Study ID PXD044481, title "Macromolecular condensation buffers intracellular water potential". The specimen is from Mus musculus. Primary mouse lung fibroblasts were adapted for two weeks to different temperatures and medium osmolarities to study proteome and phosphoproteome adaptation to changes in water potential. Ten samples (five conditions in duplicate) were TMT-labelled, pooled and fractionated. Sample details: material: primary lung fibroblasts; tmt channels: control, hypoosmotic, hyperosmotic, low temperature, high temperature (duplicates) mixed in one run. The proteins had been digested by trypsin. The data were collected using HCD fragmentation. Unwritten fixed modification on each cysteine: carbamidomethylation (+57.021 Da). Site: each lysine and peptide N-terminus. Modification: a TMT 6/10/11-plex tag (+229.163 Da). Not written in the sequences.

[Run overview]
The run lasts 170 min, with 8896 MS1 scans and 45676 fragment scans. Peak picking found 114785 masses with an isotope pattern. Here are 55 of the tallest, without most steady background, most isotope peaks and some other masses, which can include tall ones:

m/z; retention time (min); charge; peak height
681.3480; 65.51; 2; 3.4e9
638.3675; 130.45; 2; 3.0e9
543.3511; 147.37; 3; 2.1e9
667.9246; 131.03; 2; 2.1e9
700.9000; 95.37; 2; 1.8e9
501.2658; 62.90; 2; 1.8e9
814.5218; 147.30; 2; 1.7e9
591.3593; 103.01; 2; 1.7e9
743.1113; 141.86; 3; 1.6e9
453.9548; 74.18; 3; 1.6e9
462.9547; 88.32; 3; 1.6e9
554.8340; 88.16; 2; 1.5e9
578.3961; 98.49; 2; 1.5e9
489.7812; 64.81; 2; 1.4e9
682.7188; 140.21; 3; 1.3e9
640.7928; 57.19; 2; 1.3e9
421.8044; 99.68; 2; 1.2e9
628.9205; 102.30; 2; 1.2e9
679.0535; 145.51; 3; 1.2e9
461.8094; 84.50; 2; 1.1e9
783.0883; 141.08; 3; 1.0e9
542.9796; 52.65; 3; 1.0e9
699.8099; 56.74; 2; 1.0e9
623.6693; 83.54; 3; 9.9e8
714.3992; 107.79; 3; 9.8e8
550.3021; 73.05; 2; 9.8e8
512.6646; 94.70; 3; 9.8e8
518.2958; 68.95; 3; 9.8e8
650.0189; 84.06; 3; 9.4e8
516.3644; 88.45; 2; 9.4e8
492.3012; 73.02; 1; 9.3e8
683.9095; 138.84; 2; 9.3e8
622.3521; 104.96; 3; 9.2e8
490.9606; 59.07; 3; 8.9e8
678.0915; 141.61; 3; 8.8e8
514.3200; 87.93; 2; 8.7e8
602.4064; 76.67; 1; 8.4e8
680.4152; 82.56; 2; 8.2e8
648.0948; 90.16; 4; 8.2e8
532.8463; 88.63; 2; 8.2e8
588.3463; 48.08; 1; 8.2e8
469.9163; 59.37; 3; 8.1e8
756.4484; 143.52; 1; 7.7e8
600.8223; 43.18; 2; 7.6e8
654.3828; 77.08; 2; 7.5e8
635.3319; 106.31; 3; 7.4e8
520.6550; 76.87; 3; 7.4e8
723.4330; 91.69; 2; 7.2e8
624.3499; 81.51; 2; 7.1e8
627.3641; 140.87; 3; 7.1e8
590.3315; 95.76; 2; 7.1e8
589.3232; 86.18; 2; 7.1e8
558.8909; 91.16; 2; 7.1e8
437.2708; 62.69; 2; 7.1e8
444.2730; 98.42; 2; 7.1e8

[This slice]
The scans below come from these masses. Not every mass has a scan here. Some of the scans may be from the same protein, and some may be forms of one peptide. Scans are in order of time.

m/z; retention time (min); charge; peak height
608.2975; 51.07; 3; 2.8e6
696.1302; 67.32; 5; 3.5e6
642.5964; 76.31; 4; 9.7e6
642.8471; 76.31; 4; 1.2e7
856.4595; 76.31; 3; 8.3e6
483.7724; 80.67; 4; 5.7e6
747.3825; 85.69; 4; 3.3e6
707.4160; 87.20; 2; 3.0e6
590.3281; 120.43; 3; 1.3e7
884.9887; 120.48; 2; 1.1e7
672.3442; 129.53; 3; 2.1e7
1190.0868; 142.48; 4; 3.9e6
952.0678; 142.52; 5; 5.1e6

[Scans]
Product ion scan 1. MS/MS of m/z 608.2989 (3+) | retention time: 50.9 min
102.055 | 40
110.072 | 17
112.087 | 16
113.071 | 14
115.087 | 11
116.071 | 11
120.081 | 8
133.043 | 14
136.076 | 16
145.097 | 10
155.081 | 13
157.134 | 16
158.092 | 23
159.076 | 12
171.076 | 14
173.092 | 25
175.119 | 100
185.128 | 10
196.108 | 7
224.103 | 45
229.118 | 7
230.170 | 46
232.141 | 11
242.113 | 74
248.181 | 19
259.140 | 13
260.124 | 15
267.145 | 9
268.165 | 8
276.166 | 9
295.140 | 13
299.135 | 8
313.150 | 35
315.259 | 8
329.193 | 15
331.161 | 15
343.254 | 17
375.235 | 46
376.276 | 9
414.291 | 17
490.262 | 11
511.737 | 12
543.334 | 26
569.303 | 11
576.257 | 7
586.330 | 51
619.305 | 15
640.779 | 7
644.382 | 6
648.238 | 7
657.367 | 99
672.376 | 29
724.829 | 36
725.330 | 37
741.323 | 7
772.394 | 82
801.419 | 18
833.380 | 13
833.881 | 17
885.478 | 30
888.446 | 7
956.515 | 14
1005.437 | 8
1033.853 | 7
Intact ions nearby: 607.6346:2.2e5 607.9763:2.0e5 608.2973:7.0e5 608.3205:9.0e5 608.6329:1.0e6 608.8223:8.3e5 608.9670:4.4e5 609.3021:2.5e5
Matches: {"LAEEESCREDVTR": "99%"}
Source protein: Golgi apparatus protein 1 (Glg1, Q61543)
Peak assignments:
- 175.12: y(1)
- 230.17: intact tag
- 375.24: y(3)
- 102.06: imm. E
- 725.33: b(10)^2 13C
- 724.83: b(10)^2
- 672.38: b(4)
- 543.33: b(3)
- 158.09: y(1)-NH3
- 801.42: b(5)
- 343.25: b(1)
- 414.29: b(2)
- 112.09: imm. R-NH3
- 619.31: y(5)
- 133.04: imm. C(cam)
- 259.14: y(2)-NH3
- 511.74: y(8)^2
- 490.26: y(4)
- 276.17: y(2)
- 315.26: a(1)
- 1005.44: y(8)-NH3
- 640.78: y(10)^2
- 888.45: b(6)
- 576.26: y(9)^2
- 644.38: a(4)

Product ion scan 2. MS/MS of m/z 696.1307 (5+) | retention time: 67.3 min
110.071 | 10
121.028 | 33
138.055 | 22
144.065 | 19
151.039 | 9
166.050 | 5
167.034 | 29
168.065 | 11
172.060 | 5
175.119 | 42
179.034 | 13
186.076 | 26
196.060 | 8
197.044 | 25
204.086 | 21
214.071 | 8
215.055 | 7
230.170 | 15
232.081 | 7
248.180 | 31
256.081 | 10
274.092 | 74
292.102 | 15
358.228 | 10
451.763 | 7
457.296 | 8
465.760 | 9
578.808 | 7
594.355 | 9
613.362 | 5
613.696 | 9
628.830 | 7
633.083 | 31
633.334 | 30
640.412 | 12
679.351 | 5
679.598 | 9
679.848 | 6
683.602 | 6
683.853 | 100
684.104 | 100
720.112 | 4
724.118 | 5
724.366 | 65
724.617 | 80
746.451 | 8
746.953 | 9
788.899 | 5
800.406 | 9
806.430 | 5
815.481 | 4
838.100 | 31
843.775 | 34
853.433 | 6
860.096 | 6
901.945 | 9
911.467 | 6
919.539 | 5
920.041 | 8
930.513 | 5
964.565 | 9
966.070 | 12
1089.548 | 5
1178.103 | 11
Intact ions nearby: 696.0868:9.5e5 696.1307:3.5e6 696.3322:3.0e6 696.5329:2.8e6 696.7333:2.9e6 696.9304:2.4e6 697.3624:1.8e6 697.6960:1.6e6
Matches: unknown

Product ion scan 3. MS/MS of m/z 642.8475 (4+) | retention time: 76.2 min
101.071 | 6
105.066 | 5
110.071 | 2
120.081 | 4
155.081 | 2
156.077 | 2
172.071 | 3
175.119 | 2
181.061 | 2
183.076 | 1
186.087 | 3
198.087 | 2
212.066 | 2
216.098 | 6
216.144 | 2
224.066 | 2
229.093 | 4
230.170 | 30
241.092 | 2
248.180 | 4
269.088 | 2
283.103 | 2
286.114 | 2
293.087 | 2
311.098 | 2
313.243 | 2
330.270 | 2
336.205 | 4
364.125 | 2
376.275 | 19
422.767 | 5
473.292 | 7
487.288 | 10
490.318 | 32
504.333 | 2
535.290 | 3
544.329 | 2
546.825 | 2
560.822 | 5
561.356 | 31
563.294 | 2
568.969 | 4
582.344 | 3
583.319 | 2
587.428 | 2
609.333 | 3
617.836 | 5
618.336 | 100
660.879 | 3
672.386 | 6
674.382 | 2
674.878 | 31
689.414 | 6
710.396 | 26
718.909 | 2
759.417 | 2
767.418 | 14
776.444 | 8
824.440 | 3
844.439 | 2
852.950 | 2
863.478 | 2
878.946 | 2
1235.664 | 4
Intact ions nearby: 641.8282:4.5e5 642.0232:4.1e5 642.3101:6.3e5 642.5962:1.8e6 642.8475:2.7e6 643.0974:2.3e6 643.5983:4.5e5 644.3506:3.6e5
Matches: {"KQEEFDIANNGSSQANK isolated at M+1": "99%"}
Source protein: Tripeptidyl-peptidase 2 (Tpp2, Q64514)
Peak assignments:
- 618.34: b(6)^2
- 490.32: y(2)
- 561.36: y(3)
- 674.88: b(7)^2
- 230.17: intact tag
- 710.40: b(8)^2
- 376.28: y(1)
- 767.42: b(9)^2
- 487.29: b(4)^2
- 776.44: y(5)
- 473.29: y(2)-NH3
- 216.10: internal-SQ
- 672.39: y(4)-NH3
- 101.07: imm. Q
- 689.41: y(4)
- 560.82: b(5)^2
- 422.77: b(3)^2
- 1235.66: b(6)
- 120.08: imm. F
- 229.09: internal-NN
- 186.09: internal-AN
- 824.44: b(10)^2
- 172.07: internal-NG
- 609.33: b(6)-H2O^2
- 863.48: y(6)
- 844.44: b(11)-NH3^2
- 544.33: y(3)-NH3
- 852.95: b(11)^2
- 759.42: y(5)-NH3
- 587.43: b(1)
- 198.09: internal-SQ-H2O
- 286.11: internal-NNG

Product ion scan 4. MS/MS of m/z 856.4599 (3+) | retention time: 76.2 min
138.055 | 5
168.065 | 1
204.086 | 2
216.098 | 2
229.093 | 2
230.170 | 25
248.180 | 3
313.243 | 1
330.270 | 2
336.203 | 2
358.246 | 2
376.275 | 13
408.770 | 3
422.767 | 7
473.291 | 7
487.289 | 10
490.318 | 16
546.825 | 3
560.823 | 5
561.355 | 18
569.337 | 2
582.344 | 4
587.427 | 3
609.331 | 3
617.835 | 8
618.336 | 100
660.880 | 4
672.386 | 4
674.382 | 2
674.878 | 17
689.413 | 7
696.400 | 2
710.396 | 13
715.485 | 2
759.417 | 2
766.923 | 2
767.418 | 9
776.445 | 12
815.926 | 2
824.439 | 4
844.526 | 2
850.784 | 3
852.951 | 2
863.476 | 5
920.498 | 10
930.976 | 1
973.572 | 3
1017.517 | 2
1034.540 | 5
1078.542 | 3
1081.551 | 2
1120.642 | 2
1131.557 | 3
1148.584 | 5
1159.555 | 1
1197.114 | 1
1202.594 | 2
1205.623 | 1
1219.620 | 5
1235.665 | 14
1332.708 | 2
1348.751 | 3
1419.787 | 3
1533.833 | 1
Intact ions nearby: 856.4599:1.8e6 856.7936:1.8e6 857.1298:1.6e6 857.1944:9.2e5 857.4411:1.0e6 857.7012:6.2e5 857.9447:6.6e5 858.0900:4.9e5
Matches: {"KQEEFDIANNGSSQANK": "99%"}
Source protein: Tripeptidyl-peptidase 2 (Tpp2, Q64514)
Peak assignments:
- 618.34: b(6)^2
- 230.17: intact tag
- 561.36: y(3)
- 674.88: b(7)^2
- 490.32: y(2)
- 1235.67: b(6)
- 710.40: b(8)^2
- 376.28: y(1)
- 776.45: y(5)
- 920.50: y(7)
- 487.29: b(4)^2
- 767.42: b(9)^2
- 473.29: y(2)-NH3
- 689.41: y(4)
- 422.77: b(3)^2
- 863.48: y(6)
- 560.82: b(5)^2
- 1148.58: y(9)
- 1034.54: y(8)
- 1219.62: y(10)
- 672.39: y(4)-NH3
- 824.44: b(10)^2
- 1348.75: b(7)
- 973.57: b(4)
- 609.33: b(6)-H2O^2
- 587.43: b(1)
- 1419.79: b(8)
- 850.78: parent-NH3^3
- 1131.56: y(9)-NH3
- 1202.59: y(10)-NH3
- 852.95: b(11)^2
- 1120.64: b(5)
- 229.09: internal-NN
- 1332.71: y(11)
- 815.93: b(10)-NH3^2
- 715.49: b(2)
- 1017.52: y(8)-NH3
- 358.25: b(2)^2
- 216.10: internal-SQ
- 759.42: y(5)-NH3
- 844.53: b(3)
- 1533.83: b(9)
- 930.98: b(13)-H2O^2

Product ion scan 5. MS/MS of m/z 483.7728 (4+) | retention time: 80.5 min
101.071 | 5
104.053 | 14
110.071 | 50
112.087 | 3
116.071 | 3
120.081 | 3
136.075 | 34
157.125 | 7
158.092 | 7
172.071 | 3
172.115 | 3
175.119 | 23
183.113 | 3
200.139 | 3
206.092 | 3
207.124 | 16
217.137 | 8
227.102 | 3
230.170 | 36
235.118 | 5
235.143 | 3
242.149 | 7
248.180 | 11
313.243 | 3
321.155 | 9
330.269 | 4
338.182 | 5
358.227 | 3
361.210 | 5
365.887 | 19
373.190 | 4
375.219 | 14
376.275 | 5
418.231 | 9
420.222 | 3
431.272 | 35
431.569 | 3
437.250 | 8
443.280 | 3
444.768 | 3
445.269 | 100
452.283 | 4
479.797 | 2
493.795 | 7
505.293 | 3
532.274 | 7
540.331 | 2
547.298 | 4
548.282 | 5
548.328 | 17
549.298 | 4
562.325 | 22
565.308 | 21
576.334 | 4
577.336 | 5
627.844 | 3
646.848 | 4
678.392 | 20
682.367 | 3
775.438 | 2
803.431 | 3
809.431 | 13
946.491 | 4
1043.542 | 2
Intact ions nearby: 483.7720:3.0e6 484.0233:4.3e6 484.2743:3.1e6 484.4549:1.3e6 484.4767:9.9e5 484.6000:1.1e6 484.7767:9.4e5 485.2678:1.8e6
Matches: {"MGNKPHMIQVYR": "99%"}
Source protein: Endoplasmic reticulum transmembrane helix translocase (Atp13a1, Q9EPE9)
Peak assignments:
- 445.27: b(4)^2
- 110.07: imm. H
- 230.17: intact tag
- 136.08: imm. Y
- 175.12: y(1)
- 562.33: b(6)^2
- 565.31: y(4)
- 678.39: y(5)
- 207.12: internal-PH-CO
- 375.22: b(6)^3
- 104.05: imm. M
- 809.43: y(6)
- 321.16: y(2)-NH3
- 418.23: b(2)
- 437.25: y(3)
- 493.80: b(5)^2
- 158.09: y(1)-NH3
- 532.27: b(3)
- 242.15: internal-IQ
- 548.28: y(4)-NH3
- 338.18: y(2)
- 101.07: imm. Q
- 235.12: internal-PH
- 361.21: b(1)
- 946.49: y(7)
- 373.19: internal-MIQ
- 547.30: y(4)-H2O
- 112.09: imm. R-NH3
- 627.84: b(7)^2
- 172.07: internal-GN
- 420.22: y(3)-NH3
- 1043.54: y(8)

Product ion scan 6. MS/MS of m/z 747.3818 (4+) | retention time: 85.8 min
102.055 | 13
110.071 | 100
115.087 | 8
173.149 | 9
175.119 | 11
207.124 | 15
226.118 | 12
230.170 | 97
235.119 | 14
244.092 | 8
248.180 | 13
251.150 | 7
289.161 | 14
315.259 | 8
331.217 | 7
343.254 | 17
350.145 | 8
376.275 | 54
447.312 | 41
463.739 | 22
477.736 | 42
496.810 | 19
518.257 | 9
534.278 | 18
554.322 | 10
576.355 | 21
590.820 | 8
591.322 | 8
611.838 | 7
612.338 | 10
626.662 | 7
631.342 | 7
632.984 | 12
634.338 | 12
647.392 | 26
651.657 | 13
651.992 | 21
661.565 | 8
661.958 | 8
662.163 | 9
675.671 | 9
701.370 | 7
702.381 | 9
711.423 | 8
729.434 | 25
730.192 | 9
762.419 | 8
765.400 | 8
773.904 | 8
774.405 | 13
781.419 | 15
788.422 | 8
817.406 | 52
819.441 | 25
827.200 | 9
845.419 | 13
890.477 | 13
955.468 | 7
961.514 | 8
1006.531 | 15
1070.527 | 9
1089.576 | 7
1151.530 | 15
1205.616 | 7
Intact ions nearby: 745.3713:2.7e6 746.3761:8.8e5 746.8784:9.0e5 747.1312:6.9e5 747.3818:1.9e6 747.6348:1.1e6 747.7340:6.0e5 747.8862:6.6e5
Matches: {"GCALADHLLHTQPHDGAAAGDAEAK isolated at M+2": "99%"}
Source protein: Tripeptidyl-peptidase 2 (Tpp2, Q64514)
Peak assignments:
- 110.07: imm. H
- 230.17: intact tag
- 376.28: y(1)
- 817.41: b(6)
- 477.74: b(7)^2
- 447.31: y(2)
- 647.39: y(4)
- 819.44: y(6)
- 651.99: b(16)^3 13C
- 576.36: y(3)
- 534.28: b(8)^2
- 207.12: internal-PH-CO
- 235.12: internal-PH
- 774.41: b(12)^2 13C
- 890.48: y(7)
- 651.66: b(16)^3
- 102.06: imm. E
- 226.12: internal-QP
- 518.26: b(3)
- 702.38: b(5)
- 244.09: internal-DGA
- 961.51: y(8)
- 762.42: y(5)
- 350.15: internal-PHD
- 773.90: b(12)^2
- 590.82: b(9)^2
- 591.32: b(9)^2 13C
- 251.15: internal-HL
- 631.34: b(4)
- 1089.58: y(10)

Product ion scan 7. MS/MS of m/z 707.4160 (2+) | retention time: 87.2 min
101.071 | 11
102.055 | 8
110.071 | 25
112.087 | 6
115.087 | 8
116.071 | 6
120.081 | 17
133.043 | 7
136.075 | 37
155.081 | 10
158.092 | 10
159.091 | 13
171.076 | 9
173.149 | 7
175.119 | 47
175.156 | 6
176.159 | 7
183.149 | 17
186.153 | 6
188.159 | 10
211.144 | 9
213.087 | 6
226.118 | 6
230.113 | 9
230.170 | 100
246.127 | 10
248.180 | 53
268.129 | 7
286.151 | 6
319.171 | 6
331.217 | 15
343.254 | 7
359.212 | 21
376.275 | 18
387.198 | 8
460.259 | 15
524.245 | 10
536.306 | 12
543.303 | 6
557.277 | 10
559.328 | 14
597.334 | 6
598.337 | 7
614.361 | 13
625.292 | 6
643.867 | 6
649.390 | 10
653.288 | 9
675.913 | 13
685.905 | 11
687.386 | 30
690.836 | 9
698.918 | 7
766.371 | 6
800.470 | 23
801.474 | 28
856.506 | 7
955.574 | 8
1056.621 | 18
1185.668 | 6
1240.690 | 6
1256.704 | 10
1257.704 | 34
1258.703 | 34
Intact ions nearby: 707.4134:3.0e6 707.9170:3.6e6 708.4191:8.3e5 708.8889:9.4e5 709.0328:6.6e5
Matches: {"ETVQLPITQR": "99%"}
Source protein: Syndecan-1 (Sdc1, P18828)
Peak assignments:
- 230.17: intact tag
- 175.12: y(1)
- 687.39: b(4)
- 800.47: b(5)
- 359.21: b(1)
- 460.26: b(2)
- 331.22: a(1)
- 559.33: b(3)
- 614.36: y(5)
- 101.07: imm. Q
- 158.09: y(1)-NH3
- 102.06: imm. E
- 387.20: y(3)-NH3
- 112.09: imm. R-NH3
- 597.33: y(5)-NH3
- 286.15: y(2)-NH3

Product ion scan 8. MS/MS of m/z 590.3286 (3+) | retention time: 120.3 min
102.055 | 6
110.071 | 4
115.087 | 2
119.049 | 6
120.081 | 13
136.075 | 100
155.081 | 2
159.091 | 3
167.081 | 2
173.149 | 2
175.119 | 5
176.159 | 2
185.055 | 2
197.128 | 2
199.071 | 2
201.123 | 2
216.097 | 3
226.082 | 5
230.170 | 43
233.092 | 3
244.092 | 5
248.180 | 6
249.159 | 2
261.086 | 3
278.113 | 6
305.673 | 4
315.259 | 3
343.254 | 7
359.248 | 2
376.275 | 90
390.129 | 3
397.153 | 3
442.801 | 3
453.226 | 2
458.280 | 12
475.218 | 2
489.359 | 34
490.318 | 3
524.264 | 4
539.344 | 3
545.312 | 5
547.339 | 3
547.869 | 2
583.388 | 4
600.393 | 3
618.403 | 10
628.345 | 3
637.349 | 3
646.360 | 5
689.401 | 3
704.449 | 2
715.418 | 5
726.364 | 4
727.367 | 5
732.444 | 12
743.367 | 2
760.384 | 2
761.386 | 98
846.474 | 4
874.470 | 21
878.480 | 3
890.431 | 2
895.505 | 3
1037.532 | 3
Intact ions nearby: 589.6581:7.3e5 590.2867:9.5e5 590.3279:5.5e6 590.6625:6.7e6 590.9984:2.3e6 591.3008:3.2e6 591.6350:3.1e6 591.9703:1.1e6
Matches: {"LDSTDIYNELK": "99%"}
Source protein: Tripeptidyl-peptidase 2 (Tpp2, Q64514)
Peak assignments:
- 136.08: imm. Y
- 761.39: b(5)
- 376.28: y(1)
- 230.17: intact tag
- 489.36: y(2)
- 874.47: b(6)
- 458.28: b(2)
- 732.44: y(4)
- 618.40: y(3)
- 343.25: b(1)
- 278.11: internal-YN
- 102.06: imm. E
- 226.08: internal-NE-H2O
- 244.09: internal-NE
- 545.31: b(3)
- 715.42: y(4)-NH3
- 646.36: b(4)
- 846.47: a(6)
- 878.48: y(5)-NH3
- 216.10: internal-NE-CO
- 315.26: a(1)
- 1037.53: b(7)
- 600.39: y(3)-H2O
- 628.35: b(4)-H2O
- 895.51: y(5)
- 359.25: y(1)-NH3

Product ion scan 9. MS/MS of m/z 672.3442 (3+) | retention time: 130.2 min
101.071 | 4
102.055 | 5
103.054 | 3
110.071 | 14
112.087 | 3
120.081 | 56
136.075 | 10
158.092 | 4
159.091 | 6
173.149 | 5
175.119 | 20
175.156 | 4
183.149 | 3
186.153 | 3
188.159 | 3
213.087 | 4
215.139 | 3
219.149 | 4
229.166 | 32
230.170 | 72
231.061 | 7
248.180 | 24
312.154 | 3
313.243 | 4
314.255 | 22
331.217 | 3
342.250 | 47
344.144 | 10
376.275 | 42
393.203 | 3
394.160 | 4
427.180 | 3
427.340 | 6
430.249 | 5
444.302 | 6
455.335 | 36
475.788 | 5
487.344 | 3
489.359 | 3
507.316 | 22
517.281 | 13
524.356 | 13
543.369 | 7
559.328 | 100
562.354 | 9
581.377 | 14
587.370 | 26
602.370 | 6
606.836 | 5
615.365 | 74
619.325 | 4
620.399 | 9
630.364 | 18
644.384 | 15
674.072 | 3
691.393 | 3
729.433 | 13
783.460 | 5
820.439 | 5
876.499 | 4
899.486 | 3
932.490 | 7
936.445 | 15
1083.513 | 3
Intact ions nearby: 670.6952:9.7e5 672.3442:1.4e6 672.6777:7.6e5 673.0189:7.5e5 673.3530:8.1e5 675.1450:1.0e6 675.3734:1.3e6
Matches: no reliable match

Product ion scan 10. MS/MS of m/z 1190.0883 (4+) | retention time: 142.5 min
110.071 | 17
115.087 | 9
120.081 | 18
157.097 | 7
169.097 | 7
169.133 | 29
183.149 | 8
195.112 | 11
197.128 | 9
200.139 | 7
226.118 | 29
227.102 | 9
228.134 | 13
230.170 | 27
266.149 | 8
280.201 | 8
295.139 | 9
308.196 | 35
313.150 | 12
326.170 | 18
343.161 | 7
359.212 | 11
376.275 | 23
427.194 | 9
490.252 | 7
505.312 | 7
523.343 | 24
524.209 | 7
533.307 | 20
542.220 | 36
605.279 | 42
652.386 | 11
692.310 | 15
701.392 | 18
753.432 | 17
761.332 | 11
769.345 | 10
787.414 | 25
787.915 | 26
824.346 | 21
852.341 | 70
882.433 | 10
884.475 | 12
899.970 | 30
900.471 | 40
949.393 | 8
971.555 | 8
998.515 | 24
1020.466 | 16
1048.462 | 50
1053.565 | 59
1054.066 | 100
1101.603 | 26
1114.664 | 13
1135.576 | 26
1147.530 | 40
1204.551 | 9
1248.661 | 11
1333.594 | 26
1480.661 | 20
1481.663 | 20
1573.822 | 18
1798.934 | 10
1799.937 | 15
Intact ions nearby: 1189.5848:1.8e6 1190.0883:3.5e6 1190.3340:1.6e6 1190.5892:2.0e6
Matches: {"EMDSCPVVGEFPSQNDINLSEAPPLPQPEVIHNMTEFK isolated at M+3": "90%"}
Source protein: Insulin-degrading enzyme (Ide, Q9JHR7)
Peak assignments:
- 1054.07: y(16)^2 13C
- 852.34: b(5)
- 1053.57: y(16)^2
- 1048.46: b(7)
- 605.28: b(3)
- 900.47: y(13)^2 13C
- 1147.53: b(8)
- 542.22: internal-PSQND
- 308.20: internal-PPL
- 899.97: y(13)^2
- 226.12: internal-PQ
- 169.13: internal-PV-CO
- 230.17: intact tag
- 787.92: y(11)^2 13C
- 1135.58: y(7)
- 1333.59: b(10)
- 787.41: y(11)^2
- 523.34: y(2)
- 998.52: y(6)
- 376.28: y(1)
- 824.35: a(5)
- 1481.66: b(11) 13C
- 1480.66: b(11)
- 533.31: internal-PPLPQ
- 120.08: imm. F
- 1573.82: y(11)
- 326.17: internal-PEV
- 753.43: y(4)
- 110.07: imm. H
- 1020.47: a(7)
- 692.31: b(4)
- 1799.94: y(13) 13C
- 228.13: internal-IN
- 884.48: y(5)
- 313.15: internal-PSQ
- 195.11: internal-PP
- 359.21: b(1)
- 652.39: y(3)
- 1248.66: y(8)
- 1798.93: y(13)
- 1204.55: b(9)
- 227.10: internal-PE
- 295.14: internal-PSQ-H2O
- 427.19: internal-PSQN
- 197.13: internal-PV
- 266.15: internal-APP
- 949.39: b(6)
- 200.14: internal-IN-CO
- 490.25: b(2)
- 169.10: internal-AP
- 343.16: internal-NDI
- 157.10: internal-VG

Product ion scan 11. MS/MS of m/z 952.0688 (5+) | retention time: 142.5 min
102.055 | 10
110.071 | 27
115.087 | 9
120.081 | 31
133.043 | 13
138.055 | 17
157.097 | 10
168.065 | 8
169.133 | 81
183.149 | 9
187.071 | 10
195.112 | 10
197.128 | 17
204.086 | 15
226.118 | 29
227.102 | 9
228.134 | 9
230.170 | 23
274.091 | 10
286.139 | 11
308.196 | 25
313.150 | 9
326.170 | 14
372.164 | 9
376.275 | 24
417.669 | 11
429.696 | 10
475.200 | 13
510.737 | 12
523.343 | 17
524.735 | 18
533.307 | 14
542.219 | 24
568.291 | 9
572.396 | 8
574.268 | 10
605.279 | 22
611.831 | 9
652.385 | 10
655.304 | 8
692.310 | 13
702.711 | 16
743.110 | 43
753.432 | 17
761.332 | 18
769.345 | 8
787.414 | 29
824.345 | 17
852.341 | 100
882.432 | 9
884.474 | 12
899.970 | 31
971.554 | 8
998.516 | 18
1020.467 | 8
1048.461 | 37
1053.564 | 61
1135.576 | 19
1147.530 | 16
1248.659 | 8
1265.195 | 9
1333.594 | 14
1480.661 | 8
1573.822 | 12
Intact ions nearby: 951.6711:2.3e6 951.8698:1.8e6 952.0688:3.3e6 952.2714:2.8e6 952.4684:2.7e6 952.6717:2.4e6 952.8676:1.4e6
Matches: {"EMDSCPVVGEFPSQNDINLSEAPPLPQPEVIHNMTEFK isolated at M+2": "70%", "EMDSCPVVGEFPSQN(deam)DINLSEAPPLPQPEVIHNMTEFK isolated at M+1": "10%", "EMDSCPVVGEFPSQNDIN(deam)LSEAPPLPQPEVIHNMTEFK isolated at M+1": "10%", "none of these": "10%"}
Source protein: Insulin-degrading enzyme (Ide, Q9JHR7)
Peak assignments under the best match:
- 852.34: b(5)
- 169.13: internal-PV-CO
- 1053.56: y(16)^2
- 1048.46: b(7)
- 120.08: imm. F
- 899.97: y(13)^2
- 226.12: internal-PQ
- 787.41: y(11)^2
- 110.07: imm. H
- 308.20: internal-PPL
- 542.22: internal-PSQND
- 376.28: y(1)
- 230.17: intact tag
- 605.28: b(3)
- 1135.58: y(7)
- 998.52: y(6)
- 197.13: internal-PV
- 523.34: y(2)
- 753.43: y(4)
- 824.35: a(5)
- 702.71: y(16)^3
- 1147.53: b(8)
- 533.31: internal-PPLPQ
- 326.17: internal-PEV
- 1333.59: b(10)
- 133.04: imm. C(cam)
- 692.31: b(4)
- 884.47: y(5)
- 1573.82: y(11)
- 286.14: internal-VGE
- 102.06: imm. E
- 195.11: internal-PP
- 652.39: y(3)
- 187.07: internal-GE
- 157.10: internal-VG
- 228.13: internal-IN
- 313.15: internal-PSQ
- 568.29: y(7)^2
- 227.10: internal-PE
- 655.30: internal-PSQNDI
- 1248.66: y(8)
- 1020.47: a(7)
- 1480.66: b(11)

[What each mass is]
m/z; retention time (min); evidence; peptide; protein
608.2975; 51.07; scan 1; LAEEESCREDVTR; Glg1
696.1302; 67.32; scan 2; unassigned; -
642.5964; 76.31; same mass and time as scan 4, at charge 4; KQEEFDIANNGSSQANK; Tpp2
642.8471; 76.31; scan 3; KQEEFDIANNGSSQANK isolated at M+1; Tpp2
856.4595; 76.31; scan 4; KQEEFDIANNGSSQANK; Tpp2
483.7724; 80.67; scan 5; MGNKPHMIQVYR; Atp13a1
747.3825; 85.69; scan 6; GCALADHLLHTQPHDGAAAGDAEAK isolated at M+2; Tpp2
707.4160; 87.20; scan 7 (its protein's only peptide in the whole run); ETVQLPITQR; Sdc1 (rests on one peptide)
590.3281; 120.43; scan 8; LDSTDIYNELK; Tpp2
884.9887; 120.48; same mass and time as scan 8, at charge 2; LDSTDIYNELK; Tpp2
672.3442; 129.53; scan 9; unassigned; -
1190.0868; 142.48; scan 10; EMDSCPVVGEFPSQNDINLSEAPPLPQPEVIHNMTEFK isolated at M+3; Ide
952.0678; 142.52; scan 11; EMDSCPVVGEFPSQNDINLSEAPPLPQPEVIHNMTEFK isolated at M+2 (uncertain); Ide

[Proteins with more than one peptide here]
- Scans 3, 4, 6 and 8: 3 peptides of Tripeptidyl-peptidase 2 (Tpp2, Q64514). These scans cover residues 152-168, 1049-1059 and 1141-1165 of its 1262 residues.